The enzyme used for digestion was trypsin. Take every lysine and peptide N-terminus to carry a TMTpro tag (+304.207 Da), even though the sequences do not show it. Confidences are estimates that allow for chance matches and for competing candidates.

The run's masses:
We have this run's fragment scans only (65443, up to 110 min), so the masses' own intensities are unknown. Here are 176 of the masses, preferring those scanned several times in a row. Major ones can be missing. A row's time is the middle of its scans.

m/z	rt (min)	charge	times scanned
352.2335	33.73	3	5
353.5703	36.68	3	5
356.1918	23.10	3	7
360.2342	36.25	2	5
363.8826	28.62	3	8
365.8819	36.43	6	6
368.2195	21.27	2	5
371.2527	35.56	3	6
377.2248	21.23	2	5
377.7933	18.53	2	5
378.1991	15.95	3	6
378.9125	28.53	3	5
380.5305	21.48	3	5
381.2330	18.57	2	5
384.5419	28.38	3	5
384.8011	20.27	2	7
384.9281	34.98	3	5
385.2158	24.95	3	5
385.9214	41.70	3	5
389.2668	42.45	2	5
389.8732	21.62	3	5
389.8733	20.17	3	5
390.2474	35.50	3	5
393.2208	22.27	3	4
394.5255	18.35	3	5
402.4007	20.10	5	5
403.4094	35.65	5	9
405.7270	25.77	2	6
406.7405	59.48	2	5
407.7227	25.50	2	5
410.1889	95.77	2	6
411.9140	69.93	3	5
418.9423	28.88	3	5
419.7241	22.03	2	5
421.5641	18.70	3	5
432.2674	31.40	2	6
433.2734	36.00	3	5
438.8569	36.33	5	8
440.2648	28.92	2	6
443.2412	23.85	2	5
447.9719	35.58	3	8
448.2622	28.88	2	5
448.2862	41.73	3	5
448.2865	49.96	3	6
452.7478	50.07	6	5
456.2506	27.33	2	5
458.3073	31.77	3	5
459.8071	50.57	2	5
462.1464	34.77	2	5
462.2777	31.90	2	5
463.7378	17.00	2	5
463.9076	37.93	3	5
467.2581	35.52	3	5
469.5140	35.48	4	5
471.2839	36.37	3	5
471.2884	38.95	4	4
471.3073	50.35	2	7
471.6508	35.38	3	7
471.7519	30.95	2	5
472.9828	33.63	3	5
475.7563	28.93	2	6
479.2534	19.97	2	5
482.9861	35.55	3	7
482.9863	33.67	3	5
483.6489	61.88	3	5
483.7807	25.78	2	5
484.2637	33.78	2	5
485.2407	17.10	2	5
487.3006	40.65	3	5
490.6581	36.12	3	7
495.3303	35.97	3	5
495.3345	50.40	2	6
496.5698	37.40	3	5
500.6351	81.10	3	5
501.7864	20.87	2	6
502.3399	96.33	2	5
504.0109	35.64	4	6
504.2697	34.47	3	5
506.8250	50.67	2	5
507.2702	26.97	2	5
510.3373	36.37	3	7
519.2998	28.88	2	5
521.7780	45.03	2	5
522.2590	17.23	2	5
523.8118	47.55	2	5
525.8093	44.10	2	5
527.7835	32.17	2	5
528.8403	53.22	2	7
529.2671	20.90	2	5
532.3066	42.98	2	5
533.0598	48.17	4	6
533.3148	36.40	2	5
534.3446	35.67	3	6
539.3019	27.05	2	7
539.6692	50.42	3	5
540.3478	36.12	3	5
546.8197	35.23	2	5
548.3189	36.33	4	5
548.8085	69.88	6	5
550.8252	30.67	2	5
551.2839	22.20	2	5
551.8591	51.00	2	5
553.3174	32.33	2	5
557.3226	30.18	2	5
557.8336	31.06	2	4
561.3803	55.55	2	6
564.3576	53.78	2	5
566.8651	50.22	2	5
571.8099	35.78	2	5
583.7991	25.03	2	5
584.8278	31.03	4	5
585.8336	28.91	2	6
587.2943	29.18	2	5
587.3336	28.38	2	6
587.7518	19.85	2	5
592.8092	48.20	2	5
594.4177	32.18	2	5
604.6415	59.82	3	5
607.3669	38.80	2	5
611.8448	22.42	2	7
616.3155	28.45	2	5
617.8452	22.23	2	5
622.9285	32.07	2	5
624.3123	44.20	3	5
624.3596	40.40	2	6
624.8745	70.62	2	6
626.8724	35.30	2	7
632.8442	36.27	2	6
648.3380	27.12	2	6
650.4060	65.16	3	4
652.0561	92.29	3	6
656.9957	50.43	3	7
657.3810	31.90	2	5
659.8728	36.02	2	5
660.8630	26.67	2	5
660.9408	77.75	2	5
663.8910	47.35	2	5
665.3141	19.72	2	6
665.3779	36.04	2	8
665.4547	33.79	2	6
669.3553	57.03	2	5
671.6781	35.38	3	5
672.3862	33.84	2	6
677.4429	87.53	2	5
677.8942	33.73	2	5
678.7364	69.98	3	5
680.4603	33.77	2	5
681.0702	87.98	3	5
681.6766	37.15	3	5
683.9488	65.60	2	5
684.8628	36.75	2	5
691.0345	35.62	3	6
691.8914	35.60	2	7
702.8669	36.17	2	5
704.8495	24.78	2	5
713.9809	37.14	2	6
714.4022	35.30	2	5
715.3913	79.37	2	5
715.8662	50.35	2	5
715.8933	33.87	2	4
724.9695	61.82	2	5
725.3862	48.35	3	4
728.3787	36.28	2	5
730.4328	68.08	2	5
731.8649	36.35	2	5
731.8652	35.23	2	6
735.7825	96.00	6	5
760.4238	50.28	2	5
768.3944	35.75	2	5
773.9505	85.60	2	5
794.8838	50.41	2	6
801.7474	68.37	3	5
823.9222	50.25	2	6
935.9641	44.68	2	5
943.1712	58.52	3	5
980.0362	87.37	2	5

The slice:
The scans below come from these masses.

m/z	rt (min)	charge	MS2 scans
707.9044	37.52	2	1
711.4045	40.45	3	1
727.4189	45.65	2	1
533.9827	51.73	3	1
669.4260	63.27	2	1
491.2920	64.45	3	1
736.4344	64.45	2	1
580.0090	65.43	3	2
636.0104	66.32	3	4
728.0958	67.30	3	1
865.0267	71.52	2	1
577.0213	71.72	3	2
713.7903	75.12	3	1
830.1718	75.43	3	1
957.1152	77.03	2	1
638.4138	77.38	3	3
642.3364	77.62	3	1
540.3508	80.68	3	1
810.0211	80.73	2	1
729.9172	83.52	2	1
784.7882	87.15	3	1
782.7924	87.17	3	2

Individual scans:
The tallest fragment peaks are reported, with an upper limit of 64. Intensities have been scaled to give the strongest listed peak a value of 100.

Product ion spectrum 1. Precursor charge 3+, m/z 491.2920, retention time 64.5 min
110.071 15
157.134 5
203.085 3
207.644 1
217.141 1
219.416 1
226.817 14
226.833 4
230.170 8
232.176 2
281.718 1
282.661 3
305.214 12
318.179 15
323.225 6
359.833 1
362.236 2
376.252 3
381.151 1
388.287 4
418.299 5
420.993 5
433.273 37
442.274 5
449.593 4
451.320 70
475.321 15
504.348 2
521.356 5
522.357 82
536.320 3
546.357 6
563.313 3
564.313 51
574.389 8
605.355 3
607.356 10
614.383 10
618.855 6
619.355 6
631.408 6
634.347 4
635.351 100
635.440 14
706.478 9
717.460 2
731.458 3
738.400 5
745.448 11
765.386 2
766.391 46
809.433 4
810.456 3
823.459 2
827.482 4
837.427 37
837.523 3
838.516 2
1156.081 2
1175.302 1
Proposed peptide: QMAMALAK [99%]
Fragment annotation:
ion	m/z
y1	451.32
y2	522.36
y3	635.44
y4	706.48
y5	837.52
b1	433.27
b2	564.31
b3	635.35
b4	766.39
b5	837.43
y2-H2O	504.35
a2	536.32
a3	607.36
a4	738.40
a5	809.43
internal-MA	203.09
intact tag	305.21

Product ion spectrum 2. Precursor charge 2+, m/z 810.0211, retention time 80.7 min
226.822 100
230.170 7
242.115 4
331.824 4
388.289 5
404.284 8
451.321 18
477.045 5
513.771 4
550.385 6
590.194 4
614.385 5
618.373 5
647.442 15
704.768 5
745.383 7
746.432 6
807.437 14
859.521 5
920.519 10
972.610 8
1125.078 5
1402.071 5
Proposed peptide: VVDQLLPVK [99%]
Fragment annotation:
ion	m/z
y1	451.32
y2	550.39
y3	647.44
b1	404.28
b3	618.37
b4	746.43
b5	859.52
b6	972.61

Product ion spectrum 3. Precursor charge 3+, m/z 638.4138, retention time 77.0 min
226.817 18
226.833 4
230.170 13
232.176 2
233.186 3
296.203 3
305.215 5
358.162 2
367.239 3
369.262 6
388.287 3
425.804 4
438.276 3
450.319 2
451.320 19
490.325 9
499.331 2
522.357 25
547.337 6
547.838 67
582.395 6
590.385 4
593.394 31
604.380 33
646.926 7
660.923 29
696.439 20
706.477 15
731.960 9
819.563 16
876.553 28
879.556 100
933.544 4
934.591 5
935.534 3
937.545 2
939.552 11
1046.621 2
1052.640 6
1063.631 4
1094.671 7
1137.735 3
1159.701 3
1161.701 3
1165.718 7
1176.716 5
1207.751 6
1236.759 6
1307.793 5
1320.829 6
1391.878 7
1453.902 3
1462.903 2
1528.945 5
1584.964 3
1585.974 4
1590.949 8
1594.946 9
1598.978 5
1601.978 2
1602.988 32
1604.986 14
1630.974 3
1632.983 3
Proposed peptide: KLEDLLAAK [99%]
Fragment annotation:
ion	m/z
y1	451.32
y2	522.36
y3	593.39
y4	706.48
y5	819.56
y6	934.59
y7	1063.63
y8	1176.72
b1 2+	369.26
b2 2+	425.80
b3 2+	490.33
b4	1094.67
b4 2+	547.84
b5	1207.75
b5 2+	604.38
b6	1320.83
b6 2+	660.92
b7	1391.88
b7 2+	696.44
b8	1462.90
b8 2+	731.96
internal-LED	358.16
intact tag	305.22

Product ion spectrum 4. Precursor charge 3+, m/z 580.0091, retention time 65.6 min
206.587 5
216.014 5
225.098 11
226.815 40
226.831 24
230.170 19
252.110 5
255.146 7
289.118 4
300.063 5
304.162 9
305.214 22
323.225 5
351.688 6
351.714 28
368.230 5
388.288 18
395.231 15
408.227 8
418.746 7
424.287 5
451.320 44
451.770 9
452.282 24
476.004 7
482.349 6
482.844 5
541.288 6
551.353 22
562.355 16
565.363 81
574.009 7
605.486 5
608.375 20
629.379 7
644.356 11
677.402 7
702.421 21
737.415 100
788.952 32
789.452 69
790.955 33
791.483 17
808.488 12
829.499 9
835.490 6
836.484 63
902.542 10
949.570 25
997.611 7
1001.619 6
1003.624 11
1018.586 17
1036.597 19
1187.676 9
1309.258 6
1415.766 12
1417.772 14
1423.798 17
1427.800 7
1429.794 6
Proposed peptide: FVGEVLSHNK [99%]
Fragment annotation:
ion	m/z
y1	451.32
y2	565.36
y3	702.42
y3 2+	351.71
y4	789.45
y4 2+	395.23
y5	902.54
y5 2+	451.77
y6	1001.62
y8	1187.68
b1	452.28
b2	551.35
b3	608.38
b4	737.42
b5	836.48
b6	949.57
b7	1036.60
b9 2+	644.36
b7-H2O	1018.59
a1	424.29
a5	808.49
p-H2O 3+	574.01
internal-SH	225.10
internal-HN	252.11
intact tag	305.21

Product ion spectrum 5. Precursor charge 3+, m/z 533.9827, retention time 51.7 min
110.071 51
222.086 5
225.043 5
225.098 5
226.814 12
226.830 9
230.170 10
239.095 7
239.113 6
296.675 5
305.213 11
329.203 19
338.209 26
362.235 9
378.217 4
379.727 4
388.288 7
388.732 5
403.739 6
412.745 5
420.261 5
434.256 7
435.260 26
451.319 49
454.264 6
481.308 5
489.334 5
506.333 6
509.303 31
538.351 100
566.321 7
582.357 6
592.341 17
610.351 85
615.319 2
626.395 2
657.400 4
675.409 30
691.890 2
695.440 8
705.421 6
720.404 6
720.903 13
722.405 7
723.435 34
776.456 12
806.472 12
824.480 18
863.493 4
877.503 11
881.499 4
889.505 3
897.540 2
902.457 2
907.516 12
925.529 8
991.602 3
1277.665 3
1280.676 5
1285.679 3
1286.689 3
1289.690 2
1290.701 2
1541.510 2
Proposed peptide: GFTITTHSK [99%]
Fragment annotation:
ion	m/z
y1	451.32
y2	538.35
y3	675.41
y3 2+	338.21
y4	776.46
y4 2+	388.73
y5	877.50
b1	362.24
b2	509.30
b3	610.35
b4	723.44
b5	824.48
b6	925.53
y3-H2O	657.40
y3-H2O 2+	329.20
y4-H2O 2+	379.73
b3-H2O	592.34
b4-H2O	705.42
b5-H2O	806.47
b6-H2O	907.52
a2	481.31
a3	582.36
a4	695.44
a6	897.54
internal-HS	225.10
internal-TH	239.11
imm. H	110.07
intact tag	305.21

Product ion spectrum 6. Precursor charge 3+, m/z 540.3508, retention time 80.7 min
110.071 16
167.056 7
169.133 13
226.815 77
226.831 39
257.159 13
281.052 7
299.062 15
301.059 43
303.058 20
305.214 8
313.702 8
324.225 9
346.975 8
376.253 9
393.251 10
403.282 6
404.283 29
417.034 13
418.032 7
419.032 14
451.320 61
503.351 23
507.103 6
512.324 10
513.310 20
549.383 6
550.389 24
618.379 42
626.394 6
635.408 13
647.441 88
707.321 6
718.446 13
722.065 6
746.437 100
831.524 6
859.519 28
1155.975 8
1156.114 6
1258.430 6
The same neutral mass as scan 2, in a different charge state and at about the same time. Recurring here: that scan's b1, b3, b4, b5, y1, y2 and y3.
Proposed peptide: VVDQLLPVK [99%]
Fragment annotation:
ion	m/z
y1	451.32
y2	550.39
y3	647.44
y3 2+	324.23
b1	404.28
b2	503.35
b3	618.38
b4	746.44
b5	859.52
a4	718.45
a5	831.52
intact tag	305.21

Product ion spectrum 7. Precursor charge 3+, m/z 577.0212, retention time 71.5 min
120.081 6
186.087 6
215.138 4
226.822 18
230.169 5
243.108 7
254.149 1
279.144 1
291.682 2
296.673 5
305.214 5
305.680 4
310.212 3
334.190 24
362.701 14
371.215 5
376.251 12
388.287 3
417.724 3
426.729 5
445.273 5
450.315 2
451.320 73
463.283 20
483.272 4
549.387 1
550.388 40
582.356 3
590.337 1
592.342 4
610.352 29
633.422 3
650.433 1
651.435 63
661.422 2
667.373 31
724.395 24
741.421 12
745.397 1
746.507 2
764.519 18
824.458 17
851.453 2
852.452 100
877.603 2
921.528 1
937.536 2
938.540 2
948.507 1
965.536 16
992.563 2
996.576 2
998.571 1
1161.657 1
Proposed peptide: ASFGGQIITVK [99%]
Fragment annotation:
ion	m/z
y1	451.32
y2	550.39
y3	651.44
y4	764.52
y5	877.60
b1	376.25
b2	463.28
b3	610.35
b4	667.37
b5	724.40
b6	852.45
b7	965.54
y3-H2O	633.42
y4-H2O	746.51
b2-H2O	445.27
b3-H2O	592.34
b7-NH3	948.51
b9-H2O	1161.66
a3	582.36
a6	824.46
a7	937.54
internal-GQ	186.09
internal-IT	215.14
internal-GGQ	243.11
imm. F	120.08
intact tag	305.21
a7 isotope	938.54

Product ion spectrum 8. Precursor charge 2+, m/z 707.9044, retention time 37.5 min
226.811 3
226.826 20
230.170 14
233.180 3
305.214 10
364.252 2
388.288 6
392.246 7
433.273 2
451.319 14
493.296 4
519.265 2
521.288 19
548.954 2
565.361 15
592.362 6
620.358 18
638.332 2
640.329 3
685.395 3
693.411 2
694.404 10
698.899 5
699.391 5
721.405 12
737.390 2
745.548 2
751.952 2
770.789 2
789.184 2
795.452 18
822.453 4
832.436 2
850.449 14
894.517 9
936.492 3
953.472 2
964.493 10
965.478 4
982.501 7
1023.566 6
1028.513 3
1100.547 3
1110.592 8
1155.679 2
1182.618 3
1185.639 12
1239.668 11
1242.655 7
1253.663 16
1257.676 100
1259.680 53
Proposed peptide: SQ(deam)VTENK [99%]
Fragment annotation:
ion	m/z
y1	451.32
y2	565.36
y3	694.40
y4	795.45
y5	894.52
y6	1023.57
b1	392.25
b2	521.29
b3	620.36
b4	721.41
b5	850.45
b6	964.49
b5-H2O	832.44
a1	364.25
a2	493.30
a3	592.36
a4	693.41
a5	822.45
a6	936.49
p-H2O 2+	698.90
p-NH3 2+	699.39
intact tag	305.21

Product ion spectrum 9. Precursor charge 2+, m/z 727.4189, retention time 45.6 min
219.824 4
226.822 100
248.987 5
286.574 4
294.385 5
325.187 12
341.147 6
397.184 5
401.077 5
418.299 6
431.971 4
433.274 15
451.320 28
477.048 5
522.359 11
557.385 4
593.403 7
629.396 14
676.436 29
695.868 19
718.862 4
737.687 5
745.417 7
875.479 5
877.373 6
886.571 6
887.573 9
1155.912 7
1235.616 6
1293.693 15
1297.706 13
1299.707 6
Proposed peptide: unidentified

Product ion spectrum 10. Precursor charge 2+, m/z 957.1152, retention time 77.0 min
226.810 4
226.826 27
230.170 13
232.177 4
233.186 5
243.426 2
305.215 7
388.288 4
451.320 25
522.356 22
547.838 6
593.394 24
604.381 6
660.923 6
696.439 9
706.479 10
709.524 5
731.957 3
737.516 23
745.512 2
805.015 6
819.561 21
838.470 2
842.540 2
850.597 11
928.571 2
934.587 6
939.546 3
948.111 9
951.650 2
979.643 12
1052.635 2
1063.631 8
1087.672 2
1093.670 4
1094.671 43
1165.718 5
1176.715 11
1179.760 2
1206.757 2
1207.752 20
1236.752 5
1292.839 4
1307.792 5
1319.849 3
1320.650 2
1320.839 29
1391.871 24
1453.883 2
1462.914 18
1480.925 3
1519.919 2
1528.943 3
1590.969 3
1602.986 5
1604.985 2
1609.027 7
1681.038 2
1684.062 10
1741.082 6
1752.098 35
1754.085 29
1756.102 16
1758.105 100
The same neutral mass as scan 3, in a different charge state and at about the same time. Shared peaks include scan 3's y1, y2, y3, y4, y5, y6, y7 and y8.
Proposed peptide: KLEDLLAAK [99%]
Fragment annotation:
ion	m/z
y1	451.32
y2	522.36
y3	593.39
y4	706.48
y5	819.56
y6	934.59
y7	1063.63
y8	1176.72
b1	737.52
b2	850.60
b3	979.64
b4	1094.67
b4 2+	547.84
b5	1207.75
b5 2+	604.38
b6	1320.84
b6 2+	660.92
b7	1391.87
b7 2+	696.44
b8	1462.91
b8 2+	731.96
a1	709.52
a3	951.65
a5	1179.76
a6	1292.84
p-H2O 2+	948.11
intact tag	305.22

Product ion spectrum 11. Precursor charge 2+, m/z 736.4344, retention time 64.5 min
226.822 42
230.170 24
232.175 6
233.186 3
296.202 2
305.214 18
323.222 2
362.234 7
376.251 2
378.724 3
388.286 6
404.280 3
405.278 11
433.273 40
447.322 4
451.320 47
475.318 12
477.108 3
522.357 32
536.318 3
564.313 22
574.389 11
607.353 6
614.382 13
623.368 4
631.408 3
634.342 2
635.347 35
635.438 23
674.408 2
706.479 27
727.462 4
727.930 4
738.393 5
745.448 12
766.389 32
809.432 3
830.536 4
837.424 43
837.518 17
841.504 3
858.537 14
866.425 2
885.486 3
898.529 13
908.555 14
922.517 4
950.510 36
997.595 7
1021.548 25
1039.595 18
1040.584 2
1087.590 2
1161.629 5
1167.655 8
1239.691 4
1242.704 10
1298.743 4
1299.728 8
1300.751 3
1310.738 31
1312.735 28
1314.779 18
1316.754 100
Same neutral mass as scan 1, in a different charge state and at about the same time. Shared peaks include that scan's b3, b4, b5, y1, y2, y3, y4 and y5.
Proposed peptide: QMAMALAK [99%]
Fragment annotation:
ion	m/z
y1	451.32
y2	522.36
y3	635.44
y4	706.48
y5	837.52
y6	908.56
y7	1039.60
b1	433.27
b2	564.31
b3	635.35
b4	766.39
b5	837.42
b6	950.51
b7	1021.55
a1	405.28
a2	536.32
a3	607.35
a4	738.39
a5	809.43
a6	922.52
intact tag	305.21
Likely also present: GIVGNIYK [z=2] - b2 475.32, b3 574.39, y2 614.38, b4 631.41, y3 727.46, b5 745.45, y4 841.50, b6 858.54, y5 898.53, y6 997.60

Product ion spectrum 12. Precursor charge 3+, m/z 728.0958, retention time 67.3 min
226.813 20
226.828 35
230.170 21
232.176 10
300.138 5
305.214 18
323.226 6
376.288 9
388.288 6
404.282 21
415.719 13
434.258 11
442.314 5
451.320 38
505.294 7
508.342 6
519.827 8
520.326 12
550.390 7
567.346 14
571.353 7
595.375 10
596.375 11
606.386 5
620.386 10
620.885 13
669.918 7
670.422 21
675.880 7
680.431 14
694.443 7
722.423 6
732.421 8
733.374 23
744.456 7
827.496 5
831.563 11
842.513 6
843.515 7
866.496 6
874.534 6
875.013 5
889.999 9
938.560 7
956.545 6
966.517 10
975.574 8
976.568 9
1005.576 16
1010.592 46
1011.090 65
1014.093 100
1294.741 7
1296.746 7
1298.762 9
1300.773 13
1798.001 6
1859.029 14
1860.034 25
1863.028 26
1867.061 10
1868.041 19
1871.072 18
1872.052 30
Proposed peptide: VYIFENGGDKK [99%]
Fragment annotation:
ion	m/z
y1	451.32
y2 2+	442.31
y10 2+	890.00
b1	404.28
b2	567.35
b3	680.43
b4	827.50
b5	956.55
y4-NH3 2+	519.83
a1	376.29
p-NH3 3+	722.42
intact tag	305.21

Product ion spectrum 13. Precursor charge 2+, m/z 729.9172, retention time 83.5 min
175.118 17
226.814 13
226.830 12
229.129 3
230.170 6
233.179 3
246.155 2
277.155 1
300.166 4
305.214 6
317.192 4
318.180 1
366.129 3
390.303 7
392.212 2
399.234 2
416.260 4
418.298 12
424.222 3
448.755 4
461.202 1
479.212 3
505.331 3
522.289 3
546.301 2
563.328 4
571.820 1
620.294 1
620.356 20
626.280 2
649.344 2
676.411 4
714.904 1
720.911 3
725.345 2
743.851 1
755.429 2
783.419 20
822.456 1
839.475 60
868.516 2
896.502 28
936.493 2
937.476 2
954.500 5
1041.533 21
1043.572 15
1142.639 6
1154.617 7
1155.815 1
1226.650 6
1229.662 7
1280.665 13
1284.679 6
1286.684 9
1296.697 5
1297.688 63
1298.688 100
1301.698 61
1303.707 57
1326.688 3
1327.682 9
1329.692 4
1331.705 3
Proposed peptide: LSDYLFVAAR [99%]
Fragment annotation:
ion	m/z
y1	175.12
y2	246.16
y3	317.19
y4	416.26
y5	563.33
y6	676.41
y7	839.48
y8	954.50
y9	1041.53
b1	418.30
b2	505.33
b3	620.36
b4	783.42
b5	896.50
b6	1043.57
b7	1142.64
y2-NH3	229.13
y3-NH3	300.17
y4-NH3	399.23
y5-NH3	546.30
y7-NH3	822.46
y8-H2O	936.49
y8-NH3	937.48
a1	390.30
a4	755.43
p-H2O 2+	720.91
internal-FVA	318.18
internal-SDY	366.13
internal-YLF	424.22
internal-SDYL	479.21
intact tag	305.21

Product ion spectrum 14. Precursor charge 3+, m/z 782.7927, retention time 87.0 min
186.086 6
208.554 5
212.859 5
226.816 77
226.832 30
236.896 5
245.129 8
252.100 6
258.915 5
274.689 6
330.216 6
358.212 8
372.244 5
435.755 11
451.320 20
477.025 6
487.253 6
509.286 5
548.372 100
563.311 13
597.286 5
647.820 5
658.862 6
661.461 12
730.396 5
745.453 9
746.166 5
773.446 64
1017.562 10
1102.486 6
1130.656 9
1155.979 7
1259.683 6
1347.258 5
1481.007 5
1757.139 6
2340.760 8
Proposed peptide: unassigned

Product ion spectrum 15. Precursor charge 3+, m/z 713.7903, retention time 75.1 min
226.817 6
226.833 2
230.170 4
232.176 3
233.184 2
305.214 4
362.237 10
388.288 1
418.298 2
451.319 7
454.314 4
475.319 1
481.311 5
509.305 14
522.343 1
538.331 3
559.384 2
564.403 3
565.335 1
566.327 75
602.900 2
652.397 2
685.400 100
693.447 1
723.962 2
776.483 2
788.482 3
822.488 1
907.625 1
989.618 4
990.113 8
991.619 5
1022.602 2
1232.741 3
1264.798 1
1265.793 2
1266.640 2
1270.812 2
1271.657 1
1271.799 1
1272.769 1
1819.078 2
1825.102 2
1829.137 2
Proposed peptide: GIKPLSLEEIK [90%]
Fragment annotation:
ion	m/z
y1	451.32
y2	564.40
y3	693.45
y4	822.49
y6	1022.60
y8	1232.74
b1	362.24
b2	475.32
b3	907.63
b3 2+	454.31
b5 2+	559.38
b6 2+	602.90
b8 2+	723.96
b9 2+	788.48
intact tag	305.21

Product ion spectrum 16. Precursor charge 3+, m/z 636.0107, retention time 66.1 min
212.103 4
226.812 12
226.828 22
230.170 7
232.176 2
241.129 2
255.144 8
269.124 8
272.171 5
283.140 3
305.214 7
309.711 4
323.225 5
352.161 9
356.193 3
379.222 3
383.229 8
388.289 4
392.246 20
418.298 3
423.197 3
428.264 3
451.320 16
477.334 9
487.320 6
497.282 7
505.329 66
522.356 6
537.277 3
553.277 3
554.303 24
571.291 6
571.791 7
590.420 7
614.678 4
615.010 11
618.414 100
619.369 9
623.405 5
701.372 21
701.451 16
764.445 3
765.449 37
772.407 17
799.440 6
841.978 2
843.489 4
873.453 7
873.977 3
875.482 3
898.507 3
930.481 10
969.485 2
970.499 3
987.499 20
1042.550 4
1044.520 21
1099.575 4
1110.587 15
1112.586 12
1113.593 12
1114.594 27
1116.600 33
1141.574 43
Proposed peptide: SILM(ox)PGGGTAFGPQPR [99%]
Fragment annotation:
ion	m/z
y2	272.17
y4	497.28
y5	554.30
y6	701.37
y7	772.41
y8	873.45
y9	930.48
y10	987.50
y11	1044.52
y12	1141.57
y12 2+	571.29
b1	392.25
b2	505.33
b3	618.41
b4	765.45
y2-NH3	255.14
y5-NH3	537.28
y10-H2O	969.49
b2-H2O	487.32
b4-CH4SO	701.45
b9-H2O	1116.60
a2	477.33
a3	590.42
p-CH4SO 3+	614.68
internal-PGG	212.10
internal-PGGG	269.12
internal-GPQ	283.14
intact tag	305.21
y12 2+ isotope	571.79

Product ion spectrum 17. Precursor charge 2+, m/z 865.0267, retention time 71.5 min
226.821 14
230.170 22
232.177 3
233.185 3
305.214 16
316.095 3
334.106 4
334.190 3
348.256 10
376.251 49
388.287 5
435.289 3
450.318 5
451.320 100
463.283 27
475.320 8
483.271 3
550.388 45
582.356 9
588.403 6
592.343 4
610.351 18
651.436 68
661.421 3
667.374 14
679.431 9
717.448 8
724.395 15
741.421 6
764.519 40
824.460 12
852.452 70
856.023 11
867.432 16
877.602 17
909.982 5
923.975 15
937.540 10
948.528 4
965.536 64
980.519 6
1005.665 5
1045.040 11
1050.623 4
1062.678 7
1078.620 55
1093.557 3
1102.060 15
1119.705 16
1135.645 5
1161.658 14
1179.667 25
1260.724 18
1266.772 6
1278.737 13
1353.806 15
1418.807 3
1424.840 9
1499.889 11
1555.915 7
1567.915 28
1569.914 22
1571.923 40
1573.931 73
Same neutral mass as scan 7, in a different charge state and at about the same time. Recurring here: scan 7's b5, b6, b7, y1, y2, y3, y4 and y5.
Proposed peptide: ASFGGQIITVK [99%]
Fragment annotation:
ion	m/z
y1	451.32
y2	550.39
y3	651.44
y4	764.52
y5	877.60
y6	1005.67
y7	1062.68
y8	1119.71
y9	1266.77
y10	1353.81
b1	376.25
b2	463.28
b3	610.35
b4	667.37
b5	724.40
b6	852.45
b7	965.54
b8	1078.62
b9	1179.67
b10	1278.74
b3-H2O	592.34
b9-H2O	1161.66
b10-H2O	1260.72
a1	348.26
a2	435.29
a3	582.36
a6	824.46
a7	937.54
a8	1050.62
p-H2O 2+	856.02
intact tag	305.21

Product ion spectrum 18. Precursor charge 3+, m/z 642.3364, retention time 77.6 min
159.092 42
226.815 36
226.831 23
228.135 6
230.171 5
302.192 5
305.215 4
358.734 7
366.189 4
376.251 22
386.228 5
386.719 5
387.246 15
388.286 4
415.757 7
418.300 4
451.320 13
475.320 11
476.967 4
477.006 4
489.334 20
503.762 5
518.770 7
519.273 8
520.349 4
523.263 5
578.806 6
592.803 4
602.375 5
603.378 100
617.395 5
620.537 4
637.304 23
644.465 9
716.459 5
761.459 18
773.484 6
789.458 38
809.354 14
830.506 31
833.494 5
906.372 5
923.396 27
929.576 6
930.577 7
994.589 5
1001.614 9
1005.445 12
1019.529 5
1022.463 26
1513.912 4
Proposed peptide: ALNWIVNGDNANYR via the M+1 peak [99%]
Fragment annotation:
ion	m/z
y4	523.26
y5	637.30
y7	809.35
y8	923.40
y9	1022.46
b1	376.25
b2	489.33
b3	603.38
b4	789.46
b6	1001.61
y8-NH3	906.37
y9-NH3	1005.45
a4	761.46
internal-LN	228.14
imm. W	159.09
intact tag	305.22

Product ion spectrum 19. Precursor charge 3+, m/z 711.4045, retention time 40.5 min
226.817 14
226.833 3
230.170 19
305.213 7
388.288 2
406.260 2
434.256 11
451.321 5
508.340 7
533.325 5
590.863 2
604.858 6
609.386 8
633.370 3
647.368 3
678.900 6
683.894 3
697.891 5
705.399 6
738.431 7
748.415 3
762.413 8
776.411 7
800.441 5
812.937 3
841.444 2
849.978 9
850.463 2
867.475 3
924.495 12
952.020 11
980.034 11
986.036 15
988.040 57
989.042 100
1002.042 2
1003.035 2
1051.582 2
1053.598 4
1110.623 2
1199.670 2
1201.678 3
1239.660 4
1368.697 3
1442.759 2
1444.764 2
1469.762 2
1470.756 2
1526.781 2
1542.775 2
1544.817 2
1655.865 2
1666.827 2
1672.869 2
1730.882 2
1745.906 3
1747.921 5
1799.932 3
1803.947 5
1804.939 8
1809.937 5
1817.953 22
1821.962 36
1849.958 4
Proposed peptide: EVNEKGEETGK [99%]
Fragment annotation:
ion	m/z
y1	451.32
y2	508.34
y3	609.39
y4	738.43
y5	867.48
y6	924.50
y7 2+	678.90
y9 2+	800.44
y10 2+	849.98
b1	434.26
b2	533.33
b3	647.37
b4	776.41
b5 2+	604.86
b6 2+	633.37
b7 2+	697.89
b8 2+	762.41
b9 2+	812.94
b10 2+	841.44
a1	406.26
a4	748.42
p-H2O 3+	705.40
intact tag	305.21

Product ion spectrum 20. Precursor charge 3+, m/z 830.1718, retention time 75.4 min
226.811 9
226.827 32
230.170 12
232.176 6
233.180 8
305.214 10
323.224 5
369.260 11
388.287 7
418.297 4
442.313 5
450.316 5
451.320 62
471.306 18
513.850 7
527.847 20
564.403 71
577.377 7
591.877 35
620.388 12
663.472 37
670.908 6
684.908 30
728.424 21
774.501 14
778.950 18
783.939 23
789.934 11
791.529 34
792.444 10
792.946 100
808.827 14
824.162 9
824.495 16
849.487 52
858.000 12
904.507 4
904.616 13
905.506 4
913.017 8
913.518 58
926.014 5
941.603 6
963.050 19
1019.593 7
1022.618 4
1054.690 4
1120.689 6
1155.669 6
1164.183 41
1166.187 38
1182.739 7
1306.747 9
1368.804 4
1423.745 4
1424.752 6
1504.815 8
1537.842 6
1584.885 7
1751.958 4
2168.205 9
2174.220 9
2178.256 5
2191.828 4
Proposed peptide: KGFLQGESEIQVLK [99%]
Fragment annotation:
ion	m/z
y1	451.32
y2	564.40
y3	663.47
y4	791.53
y5	904.62
y7	1120.69
y9	1306.75
b1 2+	369.26
b3	941.60
b3 2+	471.31
b4	1054.69
b4 2+	527.85
b5	1182.74
b5 2+	591.88
b6 2+	620.39
b7	1368.80
b7 2+	684.91
b8 2+	728.42
b9	1584.89
b9 2+	792.95
b10 2+	849.49
b11 2+	913.52
b12 2+	963.05
b13 2+	1019.59
y4-NH3	774.50
b9-H2O 2+	783.94
b11-H2O 2+	904.51
p-H2O 3+	824.16
p-NH3 3+	824.50
intact tag	305.21

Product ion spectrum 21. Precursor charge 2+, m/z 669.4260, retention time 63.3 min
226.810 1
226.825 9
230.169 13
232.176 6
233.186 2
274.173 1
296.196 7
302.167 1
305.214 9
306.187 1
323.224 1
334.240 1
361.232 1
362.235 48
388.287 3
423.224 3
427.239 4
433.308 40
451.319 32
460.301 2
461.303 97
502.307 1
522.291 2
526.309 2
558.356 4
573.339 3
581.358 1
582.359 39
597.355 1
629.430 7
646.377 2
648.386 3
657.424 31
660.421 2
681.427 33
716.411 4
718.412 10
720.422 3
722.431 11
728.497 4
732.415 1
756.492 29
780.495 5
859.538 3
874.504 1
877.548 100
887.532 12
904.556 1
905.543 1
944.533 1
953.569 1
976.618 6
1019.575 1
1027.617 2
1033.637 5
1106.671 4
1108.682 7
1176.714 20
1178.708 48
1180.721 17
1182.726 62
Proposed peptide: GVPVVMK [99%]
Fragment annotation:
ion	m/z
y1	451.32
y2	582.36
y3	681.43
y4	780.50
y5	877.55
y6	976.62
b1	362.24
b2	461.30
b3	558.36
b4	657.42
b5	756.49
b6	887.53
a1	334.24
a2	433.31
a4	629.43
a5	728.50
a6	859.54
p-H2O 2+	660.42
internal-VPV	296.20
internal-PVVM	427.24
intact tag	305.21

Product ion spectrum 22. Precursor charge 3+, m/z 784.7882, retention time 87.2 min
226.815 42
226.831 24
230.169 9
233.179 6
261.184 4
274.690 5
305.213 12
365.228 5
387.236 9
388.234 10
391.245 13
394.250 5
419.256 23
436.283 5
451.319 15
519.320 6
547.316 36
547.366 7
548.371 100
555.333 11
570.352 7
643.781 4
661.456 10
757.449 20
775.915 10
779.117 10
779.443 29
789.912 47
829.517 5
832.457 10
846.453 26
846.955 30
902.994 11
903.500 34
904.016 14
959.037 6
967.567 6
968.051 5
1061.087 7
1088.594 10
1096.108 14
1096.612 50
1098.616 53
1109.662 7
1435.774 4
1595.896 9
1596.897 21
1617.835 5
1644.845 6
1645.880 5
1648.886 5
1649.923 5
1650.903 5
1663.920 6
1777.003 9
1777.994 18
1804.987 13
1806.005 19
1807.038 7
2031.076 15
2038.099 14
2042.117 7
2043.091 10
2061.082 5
Proposed peptide: none found

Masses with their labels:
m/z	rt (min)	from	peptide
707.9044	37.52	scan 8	SQ(deam)VTENK
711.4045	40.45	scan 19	EVNEKGEETGK
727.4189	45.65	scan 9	no label
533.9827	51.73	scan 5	GFTITTHSK
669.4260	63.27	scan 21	GVPVVMK
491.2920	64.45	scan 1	QMAMALAK
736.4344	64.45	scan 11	QMAMALAK
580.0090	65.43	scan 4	FVGEVLSHNK
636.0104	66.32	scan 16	SILM(ox)PGGGTAFGPQPR
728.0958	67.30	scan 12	VYIFENGGDKK
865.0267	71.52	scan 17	ASFGGQIITVK
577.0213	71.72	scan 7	ASFGGQIITVK
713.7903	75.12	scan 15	GIKPLSLEEIK
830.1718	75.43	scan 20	KGFLQGESEIQVLK
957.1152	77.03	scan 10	KLEDLLAAK
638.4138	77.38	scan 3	KLEDLLAAK
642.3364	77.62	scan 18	ALNWIVNGDNANYR via the M+1 peak
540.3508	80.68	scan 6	VVDQLLPVK
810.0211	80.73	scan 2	VVDQLLPVK
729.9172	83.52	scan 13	LSDYLFVAAR
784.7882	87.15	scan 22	no label
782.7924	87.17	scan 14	no label